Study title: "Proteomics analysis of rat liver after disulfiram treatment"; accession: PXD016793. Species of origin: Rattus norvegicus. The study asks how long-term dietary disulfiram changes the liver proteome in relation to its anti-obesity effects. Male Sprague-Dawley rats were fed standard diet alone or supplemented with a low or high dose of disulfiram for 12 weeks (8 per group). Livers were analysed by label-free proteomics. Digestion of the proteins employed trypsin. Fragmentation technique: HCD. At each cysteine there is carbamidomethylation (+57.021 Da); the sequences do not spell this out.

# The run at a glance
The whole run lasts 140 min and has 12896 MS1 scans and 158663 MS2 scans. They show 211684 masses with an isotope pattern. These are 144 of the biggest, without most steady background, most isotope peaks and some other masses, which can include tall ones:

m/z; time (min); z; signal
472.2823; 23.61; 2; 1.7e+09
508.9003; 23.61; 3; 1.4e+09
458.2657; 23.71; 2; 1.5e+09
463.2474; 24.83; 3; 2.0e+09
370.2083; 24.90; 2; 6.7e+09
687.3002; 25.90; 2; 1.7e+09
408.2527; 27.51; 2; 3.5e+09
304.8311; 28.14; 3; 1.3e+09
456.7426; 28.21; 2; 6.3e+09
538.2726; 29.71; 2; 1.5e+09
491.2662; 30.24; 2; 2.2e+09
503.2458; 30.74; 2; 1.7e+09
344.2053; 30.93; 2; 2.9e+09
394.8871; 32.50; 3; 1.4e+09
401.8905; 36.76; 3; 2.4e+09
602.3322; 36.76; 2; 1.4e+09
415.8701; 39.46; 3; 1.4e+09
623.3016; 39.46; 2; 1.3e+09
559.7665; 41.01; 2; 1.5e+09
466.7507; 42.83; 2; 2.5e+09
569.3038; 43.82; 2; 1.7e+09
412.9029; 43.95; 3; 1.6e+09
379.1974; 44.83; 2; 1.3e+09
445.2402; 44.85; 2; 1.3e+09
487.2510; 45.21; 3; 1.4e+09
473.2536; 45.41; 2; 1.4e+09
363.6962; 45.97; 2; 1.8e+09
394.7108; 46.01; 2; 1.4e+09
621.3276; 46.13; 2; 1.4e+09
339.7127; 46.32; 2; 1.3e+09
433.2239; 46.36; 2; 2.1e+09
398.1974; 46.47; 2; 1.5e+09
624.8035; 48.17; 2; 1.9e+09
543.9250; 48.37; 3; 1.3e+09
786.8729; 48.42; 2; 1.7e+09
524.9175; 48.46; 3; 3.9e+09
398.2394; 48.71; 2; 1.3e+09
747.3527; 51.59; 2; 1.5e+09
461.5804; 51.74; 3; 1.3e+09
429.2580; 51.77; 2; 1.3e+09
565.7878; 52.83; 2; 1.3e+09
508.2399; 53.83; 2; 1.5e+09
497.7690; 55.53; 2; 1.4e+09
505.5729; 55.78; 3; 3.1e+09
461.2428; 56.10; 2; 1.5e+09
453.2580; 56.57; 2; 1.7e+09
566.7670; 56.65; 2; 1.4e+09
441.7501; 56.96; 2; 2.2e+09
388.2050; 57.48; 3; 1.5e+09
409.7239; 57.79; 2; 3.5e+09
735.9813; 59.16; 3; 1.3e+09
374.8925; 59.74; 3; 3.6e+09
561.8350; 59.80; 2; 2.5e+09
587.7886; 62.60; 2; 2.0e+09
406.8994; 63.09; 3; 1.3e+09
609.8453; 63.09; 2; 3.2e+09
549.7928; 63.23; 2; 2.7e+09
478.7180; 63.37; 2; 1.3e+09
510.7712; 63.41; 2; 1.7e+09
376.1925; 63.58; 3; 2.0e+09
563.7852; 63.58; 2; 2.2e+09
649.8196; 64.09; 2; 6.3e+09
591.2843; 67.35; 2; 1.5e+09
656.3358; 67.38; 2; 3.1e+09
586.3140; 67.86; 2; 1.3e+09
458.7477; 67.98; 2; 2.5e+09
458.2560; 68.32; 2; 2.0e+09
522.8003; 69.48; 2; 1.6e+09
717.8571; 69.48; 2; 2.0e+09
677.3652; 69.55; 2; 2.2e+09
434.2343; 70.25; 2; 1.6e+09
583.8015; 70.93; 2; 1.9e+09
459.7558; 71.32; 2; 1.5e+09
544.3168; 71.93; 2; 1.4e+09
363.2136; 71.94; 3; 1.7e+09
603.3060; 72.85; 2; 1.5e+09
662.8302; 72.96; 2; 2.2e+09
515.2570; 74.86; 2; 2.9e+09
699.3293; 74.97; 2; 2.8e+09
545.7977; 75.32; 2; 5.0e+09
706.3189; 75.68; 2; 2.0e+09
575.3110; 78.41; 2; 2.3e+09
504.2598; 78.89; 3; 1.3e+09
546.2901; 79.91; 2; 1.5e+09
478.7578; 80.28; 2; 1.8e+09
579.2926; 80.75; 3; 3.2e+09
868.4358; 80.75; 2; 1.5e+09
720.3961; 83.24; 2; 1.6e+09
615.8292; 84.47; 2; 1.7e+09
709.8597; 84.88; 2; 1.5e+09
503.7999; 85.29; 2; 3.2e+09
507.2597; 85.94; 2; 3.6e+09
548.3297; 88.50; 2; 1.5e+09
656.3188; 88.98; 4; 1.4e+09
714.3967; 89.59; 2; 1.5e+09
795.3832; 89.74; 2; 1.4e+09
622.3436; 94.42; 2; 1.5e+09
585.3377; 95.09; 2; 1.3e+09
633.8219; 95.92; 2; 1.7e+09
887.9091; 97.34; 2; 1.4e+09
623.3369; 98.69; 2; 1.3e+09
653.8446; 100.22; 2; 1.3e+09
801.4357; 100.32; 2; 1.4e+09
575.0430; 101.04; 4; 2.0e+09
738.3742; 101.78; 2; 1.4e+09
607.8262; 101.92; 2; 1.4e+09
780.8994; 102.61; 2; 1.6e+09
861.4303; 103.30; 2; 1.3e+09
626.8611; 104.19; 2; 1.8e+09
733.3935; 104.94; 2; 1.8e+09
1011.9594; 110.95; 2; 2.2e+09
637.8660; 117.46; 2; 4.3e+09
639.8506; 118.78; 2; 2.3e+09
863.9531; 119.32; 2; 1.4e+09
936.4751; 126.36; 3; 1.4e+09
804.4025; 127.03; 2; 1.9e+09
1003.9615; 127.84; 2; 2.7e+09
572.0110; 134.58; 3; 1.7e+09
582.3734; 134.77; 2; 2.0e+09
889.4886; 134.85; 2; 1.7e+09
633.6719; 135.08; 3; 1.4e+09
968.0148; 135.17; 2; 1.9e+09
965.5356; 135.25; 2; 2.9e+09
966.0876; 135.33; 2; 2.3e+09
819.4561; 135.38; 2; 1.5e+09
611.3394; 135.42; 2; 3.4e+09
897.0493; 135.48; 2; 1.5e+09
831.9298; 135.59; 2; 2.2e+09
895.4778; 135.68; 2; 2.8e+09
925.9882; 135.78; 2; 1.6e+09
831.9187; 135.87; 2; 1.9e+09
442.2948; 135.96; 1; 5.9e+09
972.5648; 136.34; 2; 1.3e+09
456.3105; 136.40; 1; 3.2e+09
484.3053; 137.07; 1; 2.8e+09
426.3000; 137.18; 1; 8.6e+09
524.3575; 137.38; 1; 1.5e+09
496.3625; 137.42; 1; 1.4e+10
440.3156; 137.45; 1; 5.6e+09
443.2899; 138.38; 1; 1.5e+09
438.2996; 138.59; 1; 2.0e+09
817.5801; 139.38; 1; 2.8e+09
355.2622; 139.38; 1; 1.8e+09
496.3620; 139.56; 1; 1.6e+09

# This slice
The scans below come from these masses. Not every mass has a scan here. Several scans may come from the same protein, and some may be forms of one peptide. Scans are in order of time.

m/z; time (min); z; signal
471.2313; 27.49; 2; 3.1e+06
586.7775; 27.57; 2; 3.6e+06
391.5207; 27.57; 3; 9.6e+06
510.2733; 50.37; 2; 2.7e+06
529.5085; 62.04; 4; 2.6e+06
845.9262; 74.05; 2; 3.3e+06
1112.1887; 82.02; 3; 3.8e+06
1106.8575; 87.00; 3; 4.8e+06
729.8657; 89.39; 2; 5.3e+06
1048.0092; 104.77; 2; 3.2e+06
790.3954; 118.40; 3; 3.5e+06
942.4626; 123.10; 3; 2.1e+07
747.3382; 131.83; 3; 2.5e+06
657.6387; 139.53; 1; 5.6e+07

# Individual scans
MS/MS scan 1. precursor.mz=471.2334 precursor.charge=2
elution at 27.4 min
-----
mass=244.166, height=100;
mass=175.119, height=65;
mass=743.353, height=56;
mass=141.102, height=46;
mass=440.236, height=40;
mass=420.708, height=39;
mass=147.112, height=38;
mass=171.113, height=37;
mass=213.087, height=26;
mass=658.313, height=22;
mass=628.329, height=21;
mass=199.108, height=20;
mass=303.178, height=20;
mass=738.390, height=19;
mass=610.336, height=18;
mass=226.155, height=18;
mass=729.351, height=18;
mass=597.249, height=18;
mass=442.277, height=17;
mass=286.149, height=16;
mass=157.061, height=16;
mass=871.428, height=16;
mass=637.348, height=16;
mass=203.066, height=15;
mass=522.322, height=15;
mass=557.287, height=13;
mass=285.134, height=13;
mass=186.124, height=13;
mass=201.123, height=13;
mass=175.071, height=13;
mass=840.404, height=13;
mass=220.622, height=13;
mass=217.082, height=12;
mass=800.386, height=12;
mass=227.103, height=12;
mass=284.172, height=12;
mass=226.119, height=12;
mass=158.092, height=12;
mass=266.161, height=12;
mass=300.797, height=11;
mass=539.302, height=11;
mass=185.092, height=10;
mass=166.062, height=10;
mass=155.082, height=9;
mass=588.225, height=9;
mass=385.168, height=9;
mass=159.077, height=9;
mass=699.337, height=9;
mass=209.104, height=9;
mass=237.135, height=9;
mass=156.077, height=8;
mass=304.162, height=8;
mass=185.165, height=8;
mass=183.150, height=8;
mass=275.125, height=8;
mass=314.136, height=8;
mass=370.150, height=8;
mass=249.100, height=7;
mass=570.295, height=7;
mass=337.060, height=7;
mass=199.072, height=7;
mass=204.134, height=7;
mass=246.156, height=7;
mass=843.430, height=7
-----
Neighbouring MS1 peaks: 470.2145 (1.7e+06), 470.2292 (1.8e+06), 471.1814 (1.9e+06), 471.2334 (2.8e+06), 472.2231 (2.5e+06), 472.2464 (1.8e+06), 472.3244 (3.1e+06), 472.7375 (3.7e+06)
Best candidate: TPDASPEPK
Estimated probability: 99%
From: 26S proteasome non-ATPase regulatory subunit 1 (Psmd1, O88761)
Annotation:
-----
mass=244.166, height=100 y2+;
mass=175.119, height=65 ?;
mass=743.353, height=56 y7+;
mass=141.102, height=46 ?;
mass=440.236, height=40 ?;
mass=420.708, height=39 y8++;
mass=147.112, height=38 y1+;
mass=171.113, height=37 a2+;
mass=213.087, height=26 ?;
mass=658.313, height=22 ?;
mass=628.329, height=21 y6+;
mass=199.108, height=20 b2+;
mass=303.178, height=20 ?;
mass=738.390, height=19 ?;
mass=610.336, height=18 ?;
mass=226.155, height=18 y2-H2O+;
mass=729.351, height=18 ?;
mass=597.249, height=18 internal PDASPE;
mass=442.277, height=17 ?;
mass=286.149, height=16 ?;
mass=157.061, height=16 ?;
mass=871.428, height=16 ?;
mass=637.348, height=16 ?;
mass=203.066, height=15 ?;
mass=522.322, height=15 ?;
mass=557.287, height=13 y5+;
mass=285.134, height=13 ?;
mass=186.124, height=13 ?;
mass=201.123, height=13 ?;
mass=175.071, height=13 ?;
mass=840.404, height=13 y8+;
mass=220.622, height=13 ?;
mass=217.082, height=12 ?;
mass=800.386, height=12 ?;
mass=227.103, height=12 ?;
mass=284.172, height=12 ?;
mass=226.119, height=12 ?;
mass=158.092, height=12 ?;
mass=266.161, height=12 ?;
mass=300.797, height=11 ?;
mass=539.302, height=11 ?;
mass=185.092, height=10 ?;
mass=166.062, height=10 ?;
mass=155.082, height=9 ?;
mass=588.225, height=9 ?;
mass=385.168, height=9 b4+;
mass=159.077, height=9 ?;
mass=699.337, height=9 ?;
mass=209.104, height=9 ?;
mass=237.135, height=9 ?;
mass=156.077, height=8 ?;
mass=304.162, height=8 ?;
mass=185.165, height=8 ?;
mass=183.150, height=8 ?;
mass=275.125, height=8 ?;
mass=314.136, height=8 b3+;
mass=370.150, height=8 ?;
mass=249.100, height=7 ?;
mass=570.295, height=7 ?;
mass=337.060, height=7 ?;
mass=199.072, height=7 ?;
mass=204.134, height=7 ?;
mass=246.156, height=7 ?;
mass=843.430, height=7 ?
-----
Probably co-isolated: TRAEAEAAAVHGAR/3 at m/z 470.58, with 175.119 is y1+; 246.156 is y2+; 303.178 is y3+; 440.236 is y4+; 539.302 is y5+; 658.313 is b6+; 729.351 is b7+; 800.386 is b8+; 871.428 is b9+

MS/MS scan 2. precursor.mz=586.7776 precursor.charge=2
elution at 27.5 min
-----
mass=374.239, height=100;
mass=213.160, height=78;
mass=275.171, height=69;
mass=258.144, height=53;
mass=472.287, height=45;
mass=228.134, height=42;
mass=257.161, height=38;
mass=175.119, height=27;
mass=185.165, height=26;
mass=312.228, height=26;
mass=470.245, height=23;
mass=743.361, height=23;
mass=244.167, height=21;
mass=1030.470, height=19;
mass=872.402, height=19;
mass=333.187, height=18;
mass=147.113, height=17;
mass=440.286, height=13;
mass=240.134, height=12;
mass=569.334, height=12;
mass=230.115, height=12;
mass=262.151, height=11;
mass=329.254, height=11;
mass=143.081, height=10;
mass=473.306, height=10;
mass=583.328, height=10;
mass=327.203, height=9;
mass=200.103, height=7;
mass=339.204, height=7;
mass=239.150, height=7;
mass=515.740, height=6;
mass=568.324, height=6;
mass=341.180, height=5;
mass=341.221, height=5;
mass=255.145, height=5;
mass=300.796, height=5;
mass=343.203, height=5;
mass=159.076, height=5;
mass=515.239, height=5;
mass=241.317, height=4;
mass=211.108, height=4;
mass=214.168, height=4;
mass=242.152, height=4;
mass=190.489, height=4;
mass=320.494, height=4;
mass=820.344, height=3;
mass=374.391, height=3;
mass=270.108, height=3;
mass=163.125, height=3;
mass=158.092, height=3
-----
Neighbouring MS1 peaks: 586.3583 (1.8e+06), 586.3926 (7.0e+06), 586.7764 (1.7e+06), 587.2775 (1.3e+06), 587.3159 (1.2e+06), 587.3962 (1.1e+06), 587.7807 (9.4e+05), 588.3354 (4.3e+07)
Best candidate: AAGTECLHASR
Estimated probability: 99%
From: Acylglycerol kinase, mitochondrial (Agk, D3Z9L0)
Annotation:
-----
mass=374.239, height=100 ?;
mass=213.160, height=78 ?;
mass=275.171, height=69 ?;
mass=258.144, height=53 ?;
mass=472.287, height=45 ?;
mass=228.134, height=42 ?;
mass=257.161, height=38 ?;
mass=175.119, height=27 y1+;
mass=185.165, height=26 ?;
mass=312.228, height=26 ?;
mass=470.245, height=23 y4+;
mass=743.361, height=23 y6+;
mass=244.167, height=21 ?;
mass=1030.470, height=19 y9+;
mass=872.402, height=19 y7+;
mass=333.187, height=18 y3+;
mass=147.113, height=17 ?;
mass=440.286, height=13 ?;
mass=240.134, height=12 ?;
mass=569.334, height=12 ?;
mass=230.115, height=12 internal AGT;
mass=262.151, height=11 y2+;
mass=329.254, height=11 ?;
mass=143.081, height=10 b2+;
mass=473.306, height=10 ?;
mass=583.328, height=10 y5+;
mass=327.203, height=9 ?;
mass=200.103, height=7 b3+;
mass=339.204, height=7 ?;
mass=239.150, height=7 ?;
mass=515.740, height=6 y9++;
mass=568.324, height=6 ?;
mass=341.180, height=5 ?;
mass=341.221, height=5 ?;
mass=255.145, height=5 ?;
mass=300.796, height=5 ?;
mass=343.203, height=5 ?;
mass=159.076, height=5 ?;
mass=515.239, height=5 ?;
mass=241.317, height=4 ?;
mass=211.108, height=4 ?;
mass=214.168, height=4 ?;
mass=242.152, height=4 ?;
mass=190.489, height=4 ?;
mass=320.494, height=4 ?;
mass=820.344, height=3 ?;
mass=374.391, height=3 ?;
mass=270.108, height=3 ?;
mass=163.125, height=3 ?;
mass=158.092, height=3 y1-NH3+
-----

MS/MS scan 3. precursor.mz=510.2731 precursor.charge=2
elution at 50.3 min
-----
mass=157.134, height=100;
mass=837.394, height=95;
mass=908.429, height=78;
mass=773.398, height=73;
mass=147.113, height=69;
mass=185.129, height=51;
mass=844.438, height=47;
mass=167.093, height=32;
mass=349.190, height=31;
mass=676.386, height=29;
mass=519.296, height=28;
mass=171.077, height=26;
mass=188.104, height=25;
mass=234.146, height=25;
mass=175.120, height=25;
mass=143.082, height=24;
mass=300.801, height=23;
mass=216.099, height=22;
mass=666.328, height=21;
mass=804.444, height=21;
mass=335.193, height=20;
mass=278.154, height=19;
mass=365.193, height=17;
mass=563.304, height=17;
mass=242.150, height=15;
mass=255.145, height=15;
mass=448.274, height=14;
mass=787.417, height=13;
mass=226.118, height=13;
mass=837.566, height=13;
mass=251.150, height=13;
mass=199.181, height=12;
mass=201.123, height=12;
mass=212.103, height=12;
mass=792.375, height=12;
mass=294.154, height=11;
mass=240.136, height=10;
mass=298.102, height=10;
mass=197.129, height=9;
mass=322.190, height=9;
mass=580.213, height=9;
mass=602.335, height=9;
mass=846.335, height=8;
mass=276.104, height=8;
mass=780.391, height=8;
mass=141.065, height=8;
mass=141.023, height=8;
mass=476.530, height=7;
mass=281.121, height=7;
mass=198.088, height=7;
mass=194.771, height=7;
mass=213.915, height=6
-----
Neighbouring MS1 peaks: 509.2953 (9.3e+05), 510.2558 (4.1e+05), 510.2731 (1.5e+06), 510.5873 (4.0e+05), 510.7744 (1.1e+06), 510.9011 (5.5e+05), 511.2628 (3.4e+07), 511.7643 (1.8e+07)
Best candidate: NTQLDLTSK
Estimated probability: 99%
From: Acylglycerol kinase, mitochondrial (Agk, D3Z9L0)
Annotation:
-----
mass=157.134, height=100 ?;
mass=837.394, height=95 ?;
mass=908.429, height=78 ?;
mass=773.398, height=73 ?;
mass=147.113, height=69 y1+;
mass=185.129, height=51 ?;
mass=844.438, height=47 ?;
mass=167.093, height=32 ?;
mass=349.190, height=31 ?;
mass=676.386, height=29 y6+;
mass=519.296, height=28 ?;
mass=171.077, height=26 ?;
mass=188.104, height=25 a2+;
mass=234.146, height=25 y2+;
mass=175.120, height=25 ?;
mass=143.082, height=24 ?;
mass=300.801, height=23 ?;
mass=216.099, height=22 b2+;
mass=666.328, height=21 ?;
mass=804.444, height=21 y7+;
mass=335.193, height=20 y3+;
mass=278.154, height=19 ?;
mass=365.193, height=17 ?;
mass=563.304, height=17 y5+;
mass=242.150, height=15 ?;
mass=255.145, height=15 ?;
mass=448.274, height=14 y4+;
mass=787.417, height=13 y7-NH3+;
mass=226.118, height=13 ?;
mass=837.566, height=13 ?;
mass=251.150, height=13 ?;
mass=199.181, height=12 ?;
mass=201.123, height=12 ?;
mass=212.103, height=12 ?;
mass=792.375, height=12 ?;
mass=294.154, height=11 ?;
mass=240.136, height=10 ?;
mass=298.102, height=10 ?;
mass=197.129, height=9 ?;
mass=322.190, height=9 ?;
mass=580.213, height=9 ?;
mass=602.335, height=9 ?;
mass=846.335, height=8 ?;
mass=276.104, height=8 ?;
mass=780.391, height=8 ?;
mass=141.065, height=8 ?;
mass=141.023, height=8 ?;
mass=476.530, height=7 ?;
mass=281.121, height=7 ?;
mass=198.088, height=7 b2-H2O+;
mass=194.771, height=7 ?;
mass=213.915, height=6 ?
-----
Probably co-isolated: IAGNM[Oxidation]GLAMK/2 at m/z 511.26, with 185.129 is b2+; 242.150 is b3+; 278.154 is y2+; 349.190 is y3+; 519.296 is y5+; 666.328 is y6+; 837.394 is y8+; 908.429 is y9+

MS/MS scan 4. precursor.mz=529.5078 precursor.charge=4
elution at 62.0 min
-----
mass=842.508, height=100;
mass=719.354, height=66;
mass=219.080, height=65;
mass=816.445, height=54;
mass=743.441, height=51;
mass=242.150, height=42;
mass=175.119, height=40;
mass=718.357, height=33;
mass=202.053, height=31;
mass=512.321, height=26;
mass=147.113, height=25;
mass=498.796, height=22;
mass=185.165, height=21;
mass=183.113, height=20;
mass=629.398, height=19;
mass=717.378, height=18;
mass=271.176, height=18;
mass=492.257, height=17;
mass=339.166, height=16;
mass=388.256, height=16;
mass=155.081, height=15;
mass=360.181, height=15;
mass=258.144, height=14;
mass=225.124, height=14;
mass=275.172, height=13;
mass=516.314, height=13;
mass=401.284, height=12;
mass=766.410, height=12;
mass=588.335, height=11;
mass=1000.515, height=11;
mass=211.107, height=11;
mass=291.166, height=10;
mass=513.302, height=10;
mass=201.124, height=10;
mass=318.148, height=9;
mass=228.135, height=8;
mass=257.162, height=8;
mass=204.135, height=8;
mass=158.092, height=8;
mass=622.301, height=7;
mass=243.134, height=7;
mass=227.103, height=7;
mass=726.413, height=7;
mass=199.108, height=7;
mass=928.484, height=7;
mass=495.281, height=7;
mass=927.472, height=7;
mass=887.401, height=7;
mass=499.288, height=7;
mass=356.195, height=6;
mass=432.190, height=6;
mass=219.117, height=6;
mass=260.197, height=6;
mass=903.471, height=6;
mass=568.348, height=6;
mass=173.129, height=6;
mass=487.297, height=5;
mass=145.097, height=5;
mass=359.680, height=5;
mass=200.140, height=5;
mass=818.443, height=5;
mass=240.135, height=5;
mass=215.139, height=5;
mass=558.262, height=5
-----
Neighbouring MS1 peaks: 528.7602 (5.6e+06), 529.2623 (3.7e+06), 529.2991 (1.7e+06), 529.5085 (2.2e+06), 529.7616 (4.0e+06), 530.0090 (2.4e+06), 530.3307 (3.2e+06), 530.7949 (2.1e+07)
Best candidate: IVETHNEEYPHTFQVSGK
Estimated probability: 90%
From: FYVE, RhoGEF and PH domain-containing protein 4 (Fgd4, O88387)
Annotation:
-----
mass=842.508, height=100 ?;
mass=719.354, height=66 ?;
mass=219.080, height=65 ?;
mass=816.445, height=54 ?;
mass=743.441, height=51 ?;
mass=242.150, height=42 ?;
mass=175.119, height=40 ?;
mass=718.357, height=33 ?;
mass=202.053, height=31 ?;
mass=512.321, height=26 ?;
mass=147.113, height=25 y1+;
mass=498.796, height=22 ?;
mass=185.165, height=21 a2+;
mass=183.113, height=20 ?;
mass=629.398, height=19 ?;
mass=717.378, height=18 ?;
mass=271.176, height=18 ?;
mass=492.257, height=17 y9-NH3++;
mass=339.166, height=16 b6-NH3++;
mass=388.256, height=16 ?;
mass=155.081, height=15 ?;
mass=360.181, height=15 ?;
mass=258.144, height=14 ?;
mass=225.124, height=14 ?;
mass=275.172, height=13 ?;
mass=516.314, height=13 ?;
mass=401.284, height=12 ?;
mass=766.410, height=12 y7+;
mass=588.335, height=11 ?;
mass=1000.515, height=11 y9+;
mass=211.107, height=11 ?;
mass=291.166, height=10 y3+;
mass=513.302, height=10 ?;
mass=201.124, height=10 ?;
mass=318.148, height=9 ?;
mass=228.135, height=8 ?;
mass=257.162, height=8 ?;
mass=204.135, height=8 y2+;
mass=158.092, height=8 ?;
mass=622.301, height=7 ?;
mass=243.134, height=7 ?;
mass=227.103, height=7 ?;
mass=726.413, height=7 ?;
mass=199.108, height=7 ?;
mass=928.484, height=7 ?;
mass=495.281, height=7 ?;
mass=927.472, height=7 ?;
mass=887.401, height=7 y15++;
mass=499.288, height=7 ?;
mass=356.195, height=6 ?;
mass=432.190, height=6 ?;
mass=219.117, height=6 ?;
mass=260.197, height=6 ?;
mass=903.471, height=6 y8+;
mass=568.348, height=6 ?;
mass=173.129, height=6 ?;
mass=487.297, height=5 ?;
mass=145.097, height=5 ?;
mass=359.680, height=5 ?;
mass=200.140, height=5 ?;
mass=818.443, height=5 ?;
mass=240.135, height=5 ?;
mass=215.139, height=5 ?;
mass=558.262, height=5 b9++
-----

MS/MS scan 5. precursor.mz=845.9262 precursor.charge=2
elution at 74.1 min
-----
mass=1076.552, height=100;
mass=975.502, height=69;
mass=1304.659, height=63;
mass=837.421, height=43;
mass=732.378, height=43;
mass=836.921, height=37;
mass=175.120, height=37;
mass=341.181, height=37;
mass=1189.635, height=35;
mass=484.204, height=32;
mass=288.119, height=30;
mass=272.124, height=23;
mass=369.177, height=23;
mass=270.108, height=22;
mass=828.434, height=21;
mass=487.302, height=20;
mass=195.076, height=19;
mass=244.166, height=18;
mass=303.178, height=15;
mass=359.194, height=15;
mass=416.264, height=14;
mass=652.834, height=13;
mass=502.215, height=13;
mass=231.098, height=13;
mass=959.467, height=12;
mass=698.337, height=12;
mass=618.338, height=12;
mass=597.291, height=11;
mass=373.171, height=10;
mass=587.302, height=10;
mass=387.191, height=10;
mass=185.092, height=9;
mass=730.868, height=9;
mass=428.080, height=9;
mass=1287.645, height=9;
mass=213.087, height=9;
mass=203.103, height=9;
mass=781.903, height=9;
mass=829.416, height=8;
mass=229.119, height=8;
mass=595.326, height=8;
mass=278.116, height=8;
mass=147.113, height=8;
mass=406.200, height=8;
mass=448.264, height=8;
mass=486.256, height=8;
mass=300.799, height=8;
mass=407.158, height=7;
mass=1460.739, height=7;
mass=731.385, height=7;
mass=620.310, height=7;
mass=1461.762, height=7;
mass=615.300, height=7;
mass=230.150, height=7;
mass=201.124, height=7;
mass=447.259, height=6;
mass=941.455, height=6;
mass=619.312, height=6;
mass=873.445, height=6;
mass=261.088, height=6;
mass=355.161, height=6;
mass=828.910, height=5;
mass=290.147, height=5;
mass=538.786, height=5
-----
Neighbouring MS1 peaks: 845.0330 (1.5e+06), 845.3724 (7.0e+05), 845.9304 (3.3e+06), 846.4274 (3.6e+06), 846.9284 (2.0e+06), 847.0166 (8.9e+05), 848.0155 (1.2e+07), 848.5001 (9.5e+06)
Best candidate: ETGVDLTKDNMALQR
Estimated probability: 99%
From: Stress-70 protein, mitochondrial (Hspa9, P48721)
Annotation:
-----
mass=1076.552, height=100 y9+;
mass=975.502, height=69 y8+;
mass=1304.659, height=63 y11+;
mass=837.421, height=43 parent-NH3++;
mass=732.378, height=43 y6+;
mass=836.921, height=37 parent-H2O++;
mass=175.120, height=37 y1+;
mass=341.181, height=37 ?;
mass=1189.635, height=35 y10+;
mass=484.204, height=32 b5-H2O+;
mass=288.119, height=30 b3+;
mass=272.124, height=23 internal GVD;
mass=369.177, height=23 b4-H2O+;
mass=270.108, height=22 b3-H2O+;
mass=828.434, height=21 ?;
mass=487.302, height=20 y4+;
mass=195.076, height=19 ?;
mass=244.166, height=18 ?;
mass=303.178, height=15 y2+;
mass=359.194, height=15 a4+;
mass=416.264, height=14 y3+;
mass=652.834, height=13 y11++;
mass=502.215, height=13 b5+;
mass=231.098, height=13 b2+;
mass=959.467, height=12 b9+;
mass=698.337, height=12 b7-H2O+;
mass=618.338, height=12 y5+;
mass=597.291, height=11 b6-H2O+;
mass=373.171, height=10 internal TGVD;
mass=587.302, height=10 a6+;
mass=387.191, height=10 b4+;
mass=185.092, height=9 ?;
mass=730.868, height=9 y13++;
mass=428.080, height=9 ?;
mass=1287.645, height=9 y11-NH3+;
mass=213.087, height=9 b2-H2O+;
mass=203.103, height=9 a2+;
mass=781.903, height=9 ?;
mass=829.416, height=8 ?;
mass=229.119, height=8 internal DL;
mass=595.326, height=8 y10++;
mass=278.116, height=8 ?;
mass=147.113, height=8 ?;
mass=406.200, height=8 ?;
mass=448.264, height=8 ?;
mass=486.256, height=8 ?;
mass=300.799, height=8 ?;
mass=407.158, height=7 ?;
mass=1460.739, height=7 y13+;
mass=731.385, height=7 ?;
mass=620.310, height=7 ?;
mass=1461.762, height=7 ?;
mass=615.300, height=7 b6+;
mass=230.150, height=7 internal TK;
mass=201.124, height=7 internal DL-CO;
mass=447.259, height=6 ?;
mass=941.455, height=6 b9-H2O+;
mass=619.312, height=6 ?;
mass=873.445, height=6 ?;
mass=261.088, height=6 ?;
mass=355.161, height=6 ?;
mass=828.910, height=5 ?;
mass=290.147, height=5 ?;
mass=538.786, height=5 y9++
-----

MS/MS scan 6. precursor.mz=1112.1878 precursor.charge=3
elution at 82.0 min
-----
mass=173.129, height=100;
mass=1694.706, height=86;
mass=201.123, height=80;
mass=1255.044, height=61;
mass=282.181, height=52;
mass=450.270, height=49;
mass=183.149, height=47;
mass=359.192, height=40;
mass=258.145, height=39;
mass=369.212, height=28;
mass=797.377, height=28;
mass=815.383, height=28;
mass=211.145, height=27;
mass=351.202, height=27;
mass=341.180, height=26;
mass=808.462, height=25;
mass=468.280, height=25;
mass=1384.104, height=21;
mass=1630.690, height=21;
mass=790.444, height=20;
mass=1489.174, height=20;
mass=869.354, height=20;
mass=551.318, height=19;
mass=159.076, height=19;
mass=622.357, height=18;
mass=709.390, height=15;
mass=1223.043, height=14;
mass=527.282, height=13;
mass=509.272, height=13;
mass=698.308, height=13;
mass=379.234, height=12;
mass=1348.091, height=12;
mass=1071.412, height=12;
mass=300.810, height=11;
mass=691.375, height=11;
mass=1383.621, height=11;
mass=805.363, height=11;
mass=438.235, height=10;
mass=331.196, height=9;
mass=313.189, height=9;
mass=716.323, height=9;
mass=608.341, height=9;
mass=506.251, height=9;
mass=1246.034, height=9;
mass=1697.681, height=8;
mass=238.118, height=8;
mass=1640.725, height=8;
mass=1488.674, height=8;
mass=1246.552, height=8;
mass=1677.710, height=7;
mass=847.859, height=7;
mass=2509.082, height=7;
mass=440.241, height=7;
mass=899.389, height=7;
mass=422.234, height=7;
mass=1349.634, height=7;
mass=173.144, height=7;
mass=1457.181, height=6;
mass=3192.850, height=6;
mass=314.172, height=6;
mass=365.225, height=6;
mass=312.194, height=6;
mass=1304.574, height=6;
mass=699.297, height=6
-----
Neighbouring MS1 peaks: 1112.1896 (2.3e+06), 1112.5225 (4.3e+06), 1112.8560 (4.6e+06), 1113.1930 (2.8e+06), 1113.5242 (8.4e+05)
Best candidate: TVGTPIASVPGSTNTGTVPGPEKDSDSM[Oxidation]ETEEK
Estimated probability: 90%
From: 26S proteasome non-ATPase regulatory subunit 1 (Psmd1, O88761)
Annotation:
-----
mass=173.129, height=100 a2+;
mass=1694.706, height=86 y15+;
mass=201.123, height=80 b2+;
mass=1255.044, height=61 y24++;
mass=282.181, height=52 internal PIA;
mass=450.270, height=49 ?;
mass=183.149, height=47 internal PI-CO;
mass=359.192, height=40 b4+;
mass=258.145, height=39 b3+;
mass=369.212, height=28 internal GTPI;
mass=797.377, height=28 ?;
mass=815.383, height=28 ?;
mass=211.145, height=27 internal PI;
mass=351.202, height=27 internal VPGP;
mass=341.180, height=26 b4-H2O+;
mass=808.462, height=25 b9-H2O+;
mass=468.280, height=25 internal PIASV;
mass=1384.104, height=21 ?;
mass=1630.690, height=21 ?;
mass=790.444, height=20 ?;
mass=1489.174, height=20 y29++ 13C;
mass=869.354, height=20 y7+;
mass=551.318, height=19 b6-H2O+;
mass=159.076, height=19 internal GT;
mass=622.357, height=18 b7-H2O+;
mass=709.390, height=15 b8-H2O+;
mass=1223.043, height=14 y24-CH4SO++;
mass=527.282, height=13 ?;
mass=509.272, height=13 internal PGPEK;
mass=698.308, height=13 ?;
mass=379.234, height=12 ?;
mass=1348.091, height=12 y26++;
mass=1071.412, height=12 y9+;
mass=300.810, height=11 ?;
mass=691.375, height=11 ?;
mass=1383.621, height=11 y27++;
mass=805.363, height=11 ?;
mass=438.235, height=10 b5-H2O+;
mass=331.196, height=9 a4+;
mass=313.189, height=9 ?;
mass=716.323, height=9 ?;
mass=608.341, height=9 ?;
mass=506.251, height=9 y4+;
mass=1246.034, height=9 y24-H2O++;
mass=1697.681, height=8 ?;
mass=238.118, height=8 ?;
mass=1640.725, height=8 ?;
mass=1488.674, height=8 y29++;
mass=1246.552, height=8 ?;
mass=1677.710, height=7 ?;
mass=847.859, height=7 y15++;
mass=2509.082, height=7 y24+;
mass=440.241, height=7 ?;
mass=899.389, height=7 ?;
mass=422.234, height=7 ?;
mass=1349.634, height=7 ?;
mass=173.144, height=7 ?;
mass=1457.181, height=6 b30-NH3++;
mass=3192.850, height=6 ?;
mass=314.172, height=6 ?;
mass=365.225, height=6 ?;
mass=312.194, height=6 internal TPI;
mass=1304.574, height=6 y25++;
mass=699.297, height=6 ?
-----

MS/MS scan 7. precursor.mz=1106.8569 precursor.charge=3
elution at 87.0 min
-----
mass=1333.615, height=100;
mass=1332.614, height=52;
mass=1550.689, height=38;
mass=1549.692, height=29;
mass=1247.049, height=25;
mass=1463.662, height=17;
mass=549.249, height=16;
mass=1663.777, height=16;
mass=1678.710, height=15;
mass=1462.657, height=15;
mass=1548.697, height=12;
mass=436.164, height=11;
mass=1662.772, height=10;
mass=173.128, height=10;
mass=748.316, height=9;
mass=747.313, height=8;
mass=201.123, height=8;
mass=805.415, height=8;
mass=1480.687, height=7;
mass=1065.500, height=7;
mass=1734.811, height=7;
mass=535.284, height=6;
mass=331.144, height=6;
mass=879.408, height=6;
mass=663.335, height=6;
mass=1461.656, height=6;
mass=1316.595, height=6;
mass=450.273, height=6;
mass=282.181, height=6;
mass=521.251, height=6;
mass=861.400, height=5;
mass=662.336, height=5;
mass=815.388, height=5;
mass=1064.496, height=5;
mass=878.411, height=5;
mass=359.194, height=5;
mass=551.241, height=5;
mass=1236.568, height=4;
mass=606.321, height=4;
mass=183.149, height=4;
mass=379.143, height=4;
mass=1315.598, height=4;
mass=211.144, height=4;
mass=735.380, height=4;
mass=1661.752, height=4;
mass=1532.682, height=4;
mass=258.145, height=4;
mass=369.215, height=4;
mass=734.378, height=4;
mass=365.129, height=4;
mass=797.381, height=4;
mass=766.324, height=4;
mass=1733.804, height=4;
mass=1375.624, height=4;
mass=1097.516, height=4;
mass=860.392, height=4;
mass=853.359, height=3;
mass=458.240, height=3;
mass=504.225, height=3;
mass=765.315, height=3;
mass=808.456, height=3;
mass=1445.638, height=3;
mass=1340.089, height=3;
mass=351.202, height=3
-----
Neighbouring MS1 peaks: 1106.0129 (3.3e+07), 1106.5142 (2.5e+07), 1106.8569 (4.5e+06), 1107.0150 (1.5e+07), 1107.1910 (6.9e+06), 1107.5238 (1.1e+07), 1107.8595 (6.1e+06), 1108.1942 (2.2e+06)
Compared with scan 6, this peptide measures about 15.99 Da lighter. Recurring here: scan 6's b2+, b3+ and b4+. Moved by the same mass, divided by the ion's charge: that scan's y7+ to 853.359, y15+ to 1678.710, y24++ to 1247.049, y26++ to 1340.089, y27++ to 1375.624.
Best candidate: TVGTPIASVPGSTNTGTVPGPEKDSDSMETEEK
Estimated probability: 90%
From: 26S proteasome non-ATPase regulatory subunit 1 (Psmd1, O88761)
Annotation:
-----
mass=1333.615, height=100 ?;
mass=1332.614, height=52 ?;
mass=1550.689, height=38 ?;
mass=1549.692, height=29 ?;
mass=1247.049, height=25 y24++;
mass=1463.662, height=17 ?;
mass=549.249, height=16 ?;
mass=1663.777, height=16 ?;
mass=1678.710, height=15 y15+;
mass=1462.657, height=15 ?;
mass=1548.697, height=12 ?;
mass=436.164, height=11 ?;
mass=1662.772, height=10 ?;
mass=173.128, height=10 a2+;
mass=748.316, height=9 y6-H2O+;
mass=747.313, height=8 ?;
mass=201.123, height=8 b2+;
mass=805.415, height=8 ?;
mass=1480.687, height=7 y29++;
mass=1065.500, height=7 ?;
mass=1734.811, height=7 ?;
mass=535.284, height=6 ?;
mass=331.144, height=6 ?;
mass=879.408, height=6 ?;
mass=663.335, height=6 ?;
mass=1461.656, height=6 ?;
mass=1316.595, height=6 ?;
mass=450.273, height=6 ?;
mass=282.181, height=6 internal PIA;
mass=521.251, height=6 ?;
mass=861.400, height=5 ?;
mass=662.336, height=5 ?;
mass=815.388, height=5 ?;
mass=1064.496, height=5 ?;
mass=878.411, height=5 ?;
mass=359.194, height=5 b4+;
mass=551.241, height=5 ?;
mass=1236.568, height=4 ?;
mass=606.321, height=4 ?;
mass=183.149, height=4 ?;
mass=379.143, height=4 ?;
mass=1315.598, height=4 ?;
mass=211.144, height=4 ?;
mass=735.380, height=4 ?;
mass=1661.752, height=4 ?;
mass=1532.682, height=4 ?;
mass=258.145, height=4 b3+;
mass=369.215, height=4 internal GTPI;
mass=734.378, height=4 ?;
mass=365.129, height=4 ?;
mass=797.381, height=4 ?;
mass=766.324, height=4 y6+;
mass=1733.804, height=4 ?;
mass=1375.624, height=4 y27++;
mass=1097.516, height=4 ?;
mass=860.392, height=4 ?;
mass=853.359, height=3 y7+;
mass=458.240, height=3 ?;
mass=504.225, height=3 ?;
mass=765.315, height=3 ?;
mass=808.456, height=3 b9-H2O+;
mass=1445.638, height=3 ?;
mass=1340.089, height=3 y26++;
mass=351.202, height=3 internal VPGP
-----
Probably co-isolated: IGCFALSEPGNGSDAGAASTTAR/2 at m/z 1105.51, with 331.144 is b3+; 535.284 is y5+; 549.249 is b5+; 606.321 is y6+; 662.336 is b6+; 734.378 is y8+; 805.415 is y9+; 878.411 is b8+; 1064.496 is y12+; 1332.614 is y15+; 1461.656 is y16+; 1548.697 is y17+

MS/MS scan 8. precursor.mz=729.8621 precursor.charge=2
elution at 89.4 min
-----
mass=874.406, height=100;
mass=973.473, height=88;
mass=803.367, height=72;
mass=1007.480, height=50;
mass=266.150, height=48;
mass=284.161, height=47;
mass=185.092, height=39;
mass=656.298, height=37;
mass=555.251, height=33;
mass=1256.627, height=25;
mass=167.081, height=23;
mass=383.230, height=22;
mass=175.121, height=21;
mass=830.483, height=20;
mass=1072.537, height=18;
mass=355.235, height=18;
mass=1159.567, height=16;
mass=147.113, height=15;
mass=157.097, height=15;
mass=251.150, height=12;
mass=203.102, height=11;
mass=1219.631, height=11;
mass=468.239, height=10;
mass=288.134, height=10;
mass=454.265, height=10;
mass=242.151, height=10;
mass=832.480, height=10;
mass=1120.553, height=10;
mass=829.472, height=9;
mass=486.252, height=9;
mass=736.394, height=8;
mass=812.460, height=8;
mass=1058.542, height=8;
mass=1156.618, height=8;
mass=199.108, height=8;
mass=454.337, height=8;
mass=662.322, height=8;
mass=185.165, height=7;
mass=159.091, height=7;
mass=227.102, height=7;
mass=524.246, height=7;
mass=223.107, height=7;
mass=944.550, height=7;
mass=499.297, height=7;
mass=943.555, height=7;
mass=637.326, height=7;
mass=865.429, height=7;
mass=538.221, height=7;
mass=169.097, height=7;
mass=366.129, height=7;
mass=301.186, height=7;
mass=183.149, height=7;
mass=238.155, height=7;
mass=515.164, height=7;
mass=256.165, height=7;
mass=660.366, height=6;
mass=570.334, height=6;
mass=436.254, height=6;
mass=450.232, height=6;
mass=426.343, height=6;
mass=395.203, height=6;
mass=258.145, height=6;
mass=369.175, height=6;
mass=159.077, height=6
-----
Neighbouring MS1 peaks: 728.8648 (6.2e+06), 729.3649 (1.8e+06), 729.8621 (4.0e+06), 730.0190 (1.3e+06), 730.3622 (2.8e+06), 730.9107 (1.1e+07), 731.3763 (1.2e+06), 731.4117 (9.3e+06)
Best candidate: TTPSVVAFTPD[Dehydrated]GER
Estimated probability: 65%
Alternatives: TTPSVVAFTPDGE[Dehydrated]R - 20%
From: Stress-70 protein, mitochondrial (Hspa9, P48721)
Annotation, assuming the first:
-----
mass=874.406, height=100 y8+;
mass=973.473, height=88 y9+;
mass=803.367, height=72 y7+;
mass=1007.480, height=50 ?;
mass=266.150, height=48 internal PSV-H2O;
mass=284.161, height=47 internal PSV;
mass=185.092, height=39 b2-H2O+;
mass=656.298, height=37 y6+;
mass=555.251, height=33 y5+;
mass=1256.627, height=25 y12+;
mass=167.081, height=23 ?;
mass=383.230, height=22 internal PSVV;
mass=175.121, height=21 y1+;
mass=830.483, height=20 ?;
mass=1072.537, height=18 y10+;
mass=355.235, height=18 ?;
mass=1159.567, height=16 y11+;
mass=147.113, height=15 ?;
mass=157.097, height=15 ?;
mass=251.150, height=12 ?;
mass=203.102, height=11 b2+;
mass=1219.631, height=11 ?;
mass=468.239, height=10 b5-H2O+;
mass=288.134, height=10 ?;
mass=454.265, height=10 internal PSVVA;
mass=242.151, height=10 ?;
mass=832.480, height=10 ?;
mass=1120.553, height=10 ?;
mass=829.472, height=9 ?;
mass=486.252, height=9 b5+;
mass=736.394, height=8 ?;
mass=812.460, height=8 ?;
mass=1058.542, height=8 ?;
mass=1156.618, height=8 ?;
mass=199.108, height=8 internal TP;
mass=454.337, height=8 ?;
mass=662.322, height=8 ?;
mass=185.165, height=7 ?;
mass=159.091, height=7 ?;
mass=227.102, height=7 ?;
mass=524.246, height=7 ?;
mass=223.107, height=7 ?;
mass=944.550, height=7 ?;
mass=499.297, height=7 ?;
mass=943.555, height=7 ?;
mass=637.326, height=7 ?;
mass=865.429, height=7 ?;
mass=538.221, height=7 y5-NH3+;
mass=169.097, height=7 ?;
mass=366.129, height=7 ?;
mass=301.186, height=7 ?;
mass=183.149, height=7 ?;
mass=238.155, height=7 ?;
mass=515.164, height=7 ?;
mass=256.165, height=7 ?;
mass=660.366, height=6 ?;
mass=570.334, height=6 ?;
mass=436.254, height=6 ?;
mass=450.232, height=6 ?;
mass=426.343, height=6 ?;
mass=395.203, height=6 ?;
mass=258.145, height=6 ?;
mass=369.175, height=6 b4-H2O+;
mass=159.077, height=6 ?
-----

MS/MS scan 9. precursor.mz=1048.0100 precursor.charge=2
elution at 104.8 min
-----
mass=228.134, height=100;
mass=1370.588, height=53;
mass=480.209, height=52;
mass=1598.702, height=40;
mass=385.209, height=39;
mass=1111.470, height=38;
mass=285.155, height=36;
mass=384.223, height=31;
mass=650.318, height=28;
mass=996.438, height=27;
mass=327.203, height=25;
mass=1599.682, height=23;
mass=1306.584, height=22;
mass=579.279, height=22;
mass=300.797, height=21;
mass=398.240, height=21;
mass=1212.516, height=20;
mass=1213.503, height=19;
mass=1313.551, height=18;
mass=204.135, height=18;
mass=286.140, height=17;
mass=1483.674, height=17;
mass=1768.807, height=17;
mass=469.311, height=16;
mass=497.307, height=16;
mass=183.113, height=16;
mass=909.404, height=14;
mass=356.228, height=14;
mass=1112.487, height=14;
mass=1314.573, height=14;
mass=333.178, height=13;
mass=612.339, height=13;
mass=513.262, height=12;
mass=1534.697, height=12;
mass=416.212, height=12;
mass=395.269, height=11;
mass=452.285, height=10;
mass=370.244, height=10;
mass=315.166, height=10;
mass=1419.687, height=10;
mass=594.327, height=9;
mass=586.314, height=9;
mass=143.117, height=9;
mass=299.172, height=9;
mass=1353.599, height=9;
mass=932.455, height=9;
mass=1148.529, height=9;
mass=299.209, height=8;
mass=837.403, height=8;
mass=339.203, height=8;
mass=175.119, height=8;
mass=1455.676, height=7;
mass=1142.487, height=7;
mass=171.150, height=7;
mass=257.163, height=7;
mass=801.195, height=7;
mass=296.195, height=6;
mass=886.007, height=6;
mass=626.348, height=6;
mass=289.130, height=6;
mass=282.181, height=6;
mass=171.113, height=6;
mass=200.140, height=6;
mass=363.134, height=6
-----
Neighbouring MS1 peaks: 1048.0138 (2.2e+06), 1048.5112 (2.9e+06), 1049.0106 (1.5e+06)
Best candidate: GAVVGIDLGTTN[Deamidated]SCVAVM[Oxidation]EGK
Estimated probability: 99%
From: Stress-70 protein, mitochondrial (Hspa9, P48721)
Annotation:
-----
mass=228.134, height=100 b3+;
mass=1370.588, height=53 y13+;
mass=480.209, height=52 y4+;
mass=1598.702, height=40 y15+;
mass=385.209, height=39 internal VGID;
mass=1111.470, height=38 y10+;
mass=285.155, height=36 ?;
mass=384.223, height=31 b5+;
mass=650.318, height=28 y6+;
mass=996.438, height=27 y9+;
mass=327.203, height=25 b4+;
mass=1599.682, height=23 ?;
mass=1306.584, height=22 y13-CH4SO+;
mass=579.279, height=22 y5+;
mass=300.797, height=21 ?;
mass=398.240, height=21 ?;
mass=1212.516, height=20 y11+;
mass=1213.503, height=19 ?;
mass=1313.551, height=18 y12+;
mass=204.135, height=18 y2+;
mass=286.140, height=17 internal GID;
mass=1483.674, height=17 y14+;
mass=1768.807, height=17 y17+;
mass=469.311, height=16 a6+;
mass=497.307, height=16 b6+;
mass=183.113, height=16 ?;
mass=909.404, height=14 y8+;
mass=356.228, height=14 a5+;
mass=1112.487, height=14 ?;
mass=1314.573, height=14 ?;
mass=333.178, height=13 y3+;
mass=612.339, height=13 b7+;
mass=513.262, height=12 ?;
mass=1534.697, height=12 y15-CH4SO+;
mass=416.212, height=12 y4-CH4SO+;
mass=395.269, height=11 ?;
mass=452.285, height=10 ?;
mass=370.244, height=10 ?;
mass=315.166, height=10 y3-H2O+;
mass=1419.687, height=10 ?;
mass=594.327, height=9 b7-H2O+;
mass=586.314, height=9 y6-CH4SO+;
mass=143.117, height=9 internal AV-CO;
mass=299.172, height=9 ?;
mass=1353.599, height=9 ?;
mass=932.455, height=9 ?;
mass=1148.529, height=9 y11-CH4SO+;
mass=299.209, height=8 a4+;
mass=837.403, height=8 ?;
mass=339.203, height=8 ?;
mass=175.119, height=8 ?;
mass=1455.676, height=7 ?;
mass=1142.487, height=7 ?;
mass=171.150, height=7 ?;
mass=257.163, height=7 ?;
mass=801.195, height=7 ?;
mass=296.195, height=6 ?;
mass=886.007, height=6 ?;
mass=626.348, height=6 ?;
mass=289.130, height=6 ?;
mass=282.181, height=6 ?;
mass=171.113, height=6 internal AV;
mass=200.140, height=6 a3+;
mass=363.134, height=6 ?
-----

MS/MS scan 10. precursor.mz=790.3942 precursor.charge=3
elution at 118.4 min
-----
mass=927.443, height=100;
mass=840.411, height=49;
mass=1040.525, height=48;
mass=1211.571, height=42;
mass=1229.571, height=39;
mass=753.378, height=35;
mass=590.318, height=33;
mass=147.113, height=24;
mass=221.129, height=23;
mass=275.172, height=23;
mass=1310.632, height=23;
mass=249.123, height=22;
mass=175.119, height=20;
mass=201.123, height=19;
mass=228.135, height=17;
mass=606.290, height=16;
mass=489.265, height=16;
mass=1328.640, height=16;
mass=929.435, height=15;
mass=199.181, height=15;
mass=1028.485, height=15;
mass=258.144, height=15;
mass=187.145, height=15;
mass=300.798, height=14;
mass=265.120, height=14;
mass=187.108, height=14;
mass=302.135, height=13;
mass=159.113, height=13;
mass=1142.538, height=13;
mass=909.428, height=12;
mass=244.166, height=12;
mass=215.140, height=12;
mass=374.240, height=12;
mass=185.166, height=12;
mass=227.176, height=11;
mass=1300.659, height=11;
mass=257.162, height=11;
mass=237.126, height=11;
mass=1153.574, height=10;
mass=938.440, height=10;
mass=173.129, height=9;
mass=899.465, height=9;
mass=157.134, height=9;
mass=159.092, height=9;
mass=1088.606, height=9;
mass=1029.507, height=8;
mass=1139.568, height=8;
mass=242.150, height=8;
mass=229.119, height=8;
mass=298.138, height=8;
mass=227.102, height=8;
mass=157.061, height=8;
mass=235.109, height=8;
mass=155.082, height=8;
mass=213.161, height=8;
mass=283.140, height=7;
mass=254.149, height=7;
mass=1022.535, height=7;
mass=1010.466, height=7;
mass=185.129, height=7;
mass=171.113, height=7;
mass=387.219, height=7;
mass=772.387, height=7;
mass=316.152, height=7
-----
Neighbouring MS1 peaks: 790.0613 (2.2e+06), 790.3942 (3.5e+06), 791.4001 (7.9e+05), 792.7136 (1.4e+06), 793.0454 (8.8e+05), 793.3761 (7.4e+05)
Best candidate: VSDLISHFEGGSVLSSYTDVQK selected as M+1
Estimated probability: 99%
From: FYVE, RhoGEF and PH domain-containing protein 4 (Fgd4, O88387)
Annotation:
-----
mass=927.443, height=100 y8+;
mass=840.411, height=49 y7+;
mass=1040.525, height=48 y9+;
mass=1211.571, height=42 b12-H2O+;
mass=1229.571, height=39 b12+;
mass=753.378, height=35 y6+;
mass=590.318, height=33 y5+;
mass=147.113, height=24 y1+;
mass=221.129, height=23 ?;
mass=275.172, height=23 y2+;
mass=1310.632, height=23 b13-H2O+;
mass=249.123, height=22 ?;
mass=175.119, height=20 ?;
mass=201.123, height=19 internal IS;
mass=228.135, height=17 internal VQ;
mass=606.290, height=16 b12-H2O++;
mass=489.265, height=16 y4+;
mass=1328.640, height=16 b13+;
mass=929.435, height=15 ?;
mass=199.181, height=15 internal LI-CO;
mass=1028.485, height=15 ?;
mass=258.144, height=15 y2-NH3+;
mass=187.145, height=15 ?;
mass=300.798, height=14 ?;
mass=265.120, height=14 internal YT;
mass=187.108, height=14 b2+;
mass=302.135, height=13 b3+;
mass=159.113, height=13 a2+;
mass=1142.538, height=13 b11+;
mass=909.428, height=12 y8-H2O+;
mass=244.166, height=12 ?;
mass=215.140, height=12 ?;
mass=374.240, height=12 y3+;
mass=185.166, height=12 internal VL-CO;
mass=227.176, height=11 internal LI;
mass=1300.659, height=11 a13+;
mass=257.162, height=11 y2-H2O+;
mass=237.126, height=11 internal YT-CO;
mass=1153.574, height=10 ?;
mass=938.440, height=10 ?;
mass=173.129, height=9 internal IS-CO;
mass=899.465, height=9 b8+;
mass=157.134, height=9 ?;
mass=159.092, height=9 ?;
mass=1088.606, height=9 ?;
mass=1029.507, height=8 ?;
mass=1139.568, height=8 ?;
mass=242.150, height=8 ?;
mass=229.119, height=8 internal DL;
mass=298.138, height=8 internal SDL-H2O;
mass=227.102, height=8 ?;
mass=157.061, height=8 ?;
mass=235.109, height=8 ?;
mass=155.082, height=8 ?;
mass=213.161, height=8 internal VL;
mass=283.140, height=7 ?;
mass=254.149, height=7 ?;
mass=1022.535, height=7 ?;
mass=1010.466, height=7 ?;
mass=185.129, height=7 ?;
mass=171.113, height=7 ?;
mass=387.219, height=7 ?;
mass=772.387, height=7 ?;
mass=316.152, height=7 internal SDL
-----

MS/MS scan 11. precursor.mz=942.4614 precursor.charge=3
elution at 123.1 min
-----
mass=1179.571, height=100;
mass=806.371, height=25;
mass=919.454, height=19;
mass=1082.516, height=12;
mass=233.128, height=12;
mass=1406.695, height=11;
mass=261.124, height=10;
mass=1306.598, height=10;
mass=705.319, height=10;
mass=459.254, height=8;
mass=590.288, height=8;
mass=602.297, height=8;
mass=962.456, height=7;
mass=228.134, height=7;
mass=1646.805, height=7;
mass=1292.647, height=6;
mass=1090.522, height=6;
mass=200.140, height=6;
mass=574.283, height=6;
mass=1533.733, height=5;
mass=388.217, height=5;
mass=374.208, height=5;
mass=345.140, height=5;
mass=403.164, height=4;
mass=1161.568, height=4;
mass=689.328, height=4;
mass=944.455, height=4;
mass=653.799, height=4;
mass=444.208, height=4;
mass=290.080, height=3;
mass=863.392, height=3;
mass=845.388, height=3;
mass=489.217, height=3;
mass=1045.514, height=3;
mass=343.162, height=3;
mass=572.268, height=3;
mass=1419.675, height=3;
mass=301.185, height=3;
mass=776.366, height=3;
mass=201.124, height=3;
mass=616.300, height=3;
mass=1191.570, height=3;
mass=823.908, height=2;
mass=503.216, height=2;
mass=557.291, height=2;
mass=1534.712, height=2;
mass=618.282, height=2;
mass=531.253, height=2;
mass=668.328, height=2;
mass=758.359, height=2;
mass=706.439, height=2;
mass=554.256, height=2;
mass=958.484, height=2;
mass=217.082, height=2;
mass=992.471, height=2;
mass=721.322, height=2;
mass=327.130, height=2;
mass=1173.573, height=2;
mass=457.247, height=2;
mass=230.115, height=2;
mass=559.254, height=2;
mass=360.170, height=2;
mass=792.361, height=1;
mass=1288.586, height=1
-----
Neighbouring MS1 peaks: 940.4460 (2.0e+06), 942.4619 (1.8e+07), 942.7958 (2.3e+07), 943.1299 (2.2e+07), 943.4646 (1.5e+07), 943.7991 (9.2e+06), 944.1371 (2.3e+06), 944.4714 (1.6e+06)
Best candidate: AKCELSSSVQTDINLPYLTMDASGPK
Estimated probability: 99%
From: Stress-70 protein, mitochondrial (Hspa9, P48721)
Annotation:
-----
mass=1179.571, height=100 y11+;
mass=806.371, height=25 y8+;
mass=919.454, height=19 y9+;
mass=1082.516, height=12 y10+;
mass=233.128, height=12 internal PY-CO;
mass=1406.695, height=11 y13+;
mass=261.124, height=10 internal PY;
mass=1306.598, height=10 b12+;
mass=705.319, height=10 y7+;
mass=459.254, height=8 y5+;
mass=590.288, height=8 y11++;
mass=602.297, height=8 b5+;
mass=962.456, height=7 b9+;
mass=228.134, height=7 internal VQ;
mass=1646.805, height=7 b15+;
mass=1292.647, height=6 y12+;
mass=1090.522, height=6 b10+;
mass=200.140, height=6 b2+;
mass=574.283, height=6 y6+;
mass=1533.733, height=5 b14+;
mass=388.217, height=5 y4+;
mass=374.208, height=5 internal LPY;
mass=345.140, height=5 internal QTD;
mass=403.164, height=4 internal CEL;
mass=1161.568, height=4 y11-H2O+;
mass=689.328, height=4 b6+;
mass=944.455, height=4 b9-H2O+;
mass=653.799, height=4 b12++;
mass=444.208, height=4 internal VQTD;
mass=290.080, height=3 internal CE;
mass=863.392, height=3 b8+;
mass=845.388, height=3 b8-H2O+;
mass=489.217, height=3 b4+;
mass=1045.514, height=3 ?;
mass=343.162, height=3 internal DIN;
mass=572.268, height=3 ?;
mass=1419.675, height=3 b13+;
mass=301.185, height=3 y3+;
mass=776.366, height=3 b7+;
mass=201.124, height=3 internal LS;
mass=616.300, height=3 ?;
mass=1191.570, height=3 b11+;
mass=823.908, height=2 b15++;
mass=503.216, height=2 ?;
mass=557.291, height=2 ?;
mass=1534.712, height=2 ?;
mass=618.282, height=2 ?;
mass=531.253, height=2 ?;
mass=668.328, height=2 ?;
mass=758.359, height=2 b7-H2O+;
mass=706.439, height=2 ?;
mass=554.256, height=2 ?;
mass=958.484, height=2 ?;
mass=217.082, height=2 internal TD;
mass=992.471, height=2 ?;
mass=721.322, height=2 internal PYLTMD;
mass=327.130, height=2 internal QTD-H2O;
mass=1173.573, height=2 b11-H2O+;
mass=457.247, height=2 ?;
mass=230.115, height=2 internal QT;
mass=559.254, height=2 ?;
mass=360.170, height=2 b3+;
mass=792.361, height=1 ?;
mass=1288.586, height=1 b12-H2O+
-----

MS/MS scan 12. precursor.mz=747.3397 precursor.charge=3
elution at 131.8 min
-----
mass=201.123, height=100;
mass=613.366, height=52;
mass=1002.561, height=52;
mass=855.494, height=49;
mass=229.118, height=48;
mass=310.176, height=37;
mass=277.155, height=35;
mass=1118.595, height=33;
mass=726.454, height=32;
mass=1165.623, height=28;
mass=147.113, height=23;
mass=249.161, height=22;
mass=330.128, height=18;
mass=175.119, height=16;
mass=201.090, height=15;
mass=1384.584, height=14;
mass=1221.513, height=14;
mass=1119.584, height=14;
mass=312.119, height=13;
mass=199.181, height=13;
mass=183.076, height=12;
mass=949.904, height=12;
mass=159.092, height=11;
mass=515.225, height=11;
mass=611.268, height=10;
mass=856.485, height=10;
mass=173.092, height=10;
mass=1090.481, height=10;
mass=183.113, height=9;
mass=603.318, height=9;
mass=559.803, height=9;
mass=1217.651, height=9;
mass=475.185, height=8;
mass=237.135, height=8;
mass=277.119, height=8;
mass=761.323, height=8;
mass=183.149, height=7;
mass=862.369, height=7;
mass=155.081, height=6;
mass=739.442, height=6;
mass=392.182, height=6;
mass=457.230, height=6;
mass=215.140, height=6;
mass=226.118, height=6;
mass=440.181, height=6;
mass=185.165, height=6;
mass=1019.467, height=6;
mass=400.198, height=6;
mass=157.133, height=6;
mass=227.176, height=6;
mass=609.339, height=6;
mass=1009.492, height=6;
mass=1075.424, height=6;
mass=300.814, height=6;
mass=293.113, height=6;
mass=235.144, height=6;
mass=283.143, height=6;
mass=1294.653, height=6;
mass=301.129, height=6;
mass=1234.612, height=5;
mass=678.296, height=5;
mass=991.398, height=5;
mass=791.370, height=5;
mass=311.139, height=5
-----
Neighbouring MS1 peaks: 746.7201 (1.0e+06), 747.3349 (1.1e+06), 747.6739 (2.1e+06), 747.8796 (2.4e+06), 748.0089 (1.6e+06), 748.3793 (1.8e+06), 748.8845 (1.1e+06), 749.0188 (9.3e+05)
Best candidate: DLIDYVHYMVENHGEDYK
Estimated probability: 99%
From: Nucleolar protein 16 (Nop16, Q1RP77)
Annotation:
-----
mass=201.123, height=100 a2+;
mass=613.366, height=52 ?;
mass=1002.561, height=52 ?;
mass=855.494, height=49 ?;
mass=229.118, height=48 b2+;
mass=310.176, height=37 y2+;
mass=277.155, height=35 ?;
mass=1118.595, height=33 ?;
mass=726.454, height=32 ?;
mass=1165.623, height=28 ?;
mass=147.113, height=23 y1+;
mass=249.161, height=22 ?;
mass=330.128, height=18 ?;
mass=175.119, height=16 ?;
mass=201.090, height=15 ?;
mass=1384.584, height=14 y11+;
mass=1221.513, height=14 y10+;
mass=1119.584, height=14 ?;
mass=312.119, height=13 ?;
mass=199.181, height=13 ?;
mass=183.076, height=12 ?;
mass=949.904, height=12 y15++;
mass=159.092, height=11 ?;
mass=515.225, height=11 internal DYVH;
mass=611.268, height=10 y5+;
mass=856.485, height=10 ?;
mass=173.092, height=10 ?;
mass=1090.481, height=10 y9+;
mass=183.113, height=9 ?;
mass=603.318, height=9 ?;
mass=559.803, height=9 ?;
mass=1217.651, height=9 ?;
mass=475.185, height=8 ?;
mass=237.135, height=8 ?;
mass=277.119, height=8 ?;
mass=761.323, height=8 y12++;
mass=183.149, height=7 ?;
mass=862.369, height=7 y7+;
mass=155.081, height=6 ?;
mass=739.442, height=6 ?;
mass=392.182, height=6 internal IDY;
mass=457.230, height=6 b4+;
mass=215.140, height=6 ?;
mass=226.118, height=6 ?;
mass=440.181, height=6 ?;
mass=185.165, height=6 ?;
mass=1019.467, height=6 ?;
mass=400.198, height=6 internal YVH;
mass=157.133, height=6 ?;
mass=227.176, height=6 ?;
mass=609.339, height=6 ?;
mass=1009.492, height=6 ?;
mass=1075.424, height=6 ?;
mass=300.814, height=6 ?;
mass=293.113, height=6 ?;
mass=235.144, height=6 ?;
mass=283.143, height=6 ?;
mass=1294.653, height=6 ?;
mass=301.129, height=6 ?;
mass=1234.612, height=5 ?;
mass=678.296, height=5 ?;
mass=991.398, height=5 ?;
mass=791.370, height=5 ?;
mass=311.139, height=5 ?
-----

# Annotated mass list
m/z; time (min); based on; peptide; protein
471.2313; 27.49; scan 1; TPDASPEPK; Psmd1
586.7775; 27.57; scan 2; AAGTECLHASR; Agk
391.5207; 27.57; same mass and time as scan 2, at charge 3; AAGTECLHASR; Agk
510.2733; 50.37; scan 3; NTQLDLTSK; Agk
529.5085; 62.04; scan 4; IVETHNEEYPHTFQVSGK; Fgd4
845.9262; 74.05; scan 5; ETGVDLTKDNMALQR; Hspa9
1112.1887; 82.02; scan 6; TVGTPIASVPGSTNTGTVPGPEKDSDSM[Oxidation]ETEEK; Psmd1
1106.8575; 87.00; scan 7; TVGTPIASVPGSTNTGTVPGPEKDSDSMETEEK; Psmd1
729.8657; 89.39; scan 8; TTPSVVAFTPD[Dehydrated]GER (site uncertain); Hspa9
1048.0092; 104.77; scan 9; GAVVGIDLGTTN[Deamidated]SCVAVM[Oxidation]EGK; Hspa9
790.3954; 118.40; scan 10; VSDLISHFEGGSVLSSYTDVQK selected as M+1; Fgd4
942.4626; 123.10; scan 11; AKCELSSSVQTDINLPYLTMDASGPK; Hspa9
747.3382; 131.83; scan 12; DLIDYVHYMVENHGEDYK; Nop16
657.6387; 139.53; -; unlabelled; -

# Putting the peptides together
- Scans 1, 6 and 7: 2 peptides of 26S proteasome non-ATPase regulatory subunit 1 (Psmd1, O88761). These scans cover residues 270-302 and 311-319 of its 953 residues.
- Scans 2 and 3: 2 peptides of Acylglycerol kinase, mitochondrial (Agk, D3Z9L0). These scans cover residues 387-395 and 428-438 of its 490 residues.
- Scans 4 and 10: 2 peptides of FYVE, RhoGEF and PH domain-containing protein 4 (Fgd4, O88387). These scans cover residues 20-41 and 478-495 of its 766 residues.
- Scans 5, 8, 9 and 11: 4 peptides of Stress-70 protein, mitochondrial (Hspa9, P48721). These scans cover residues 53-73, 86-99, 293-307 and 315-340 of its 679 residues.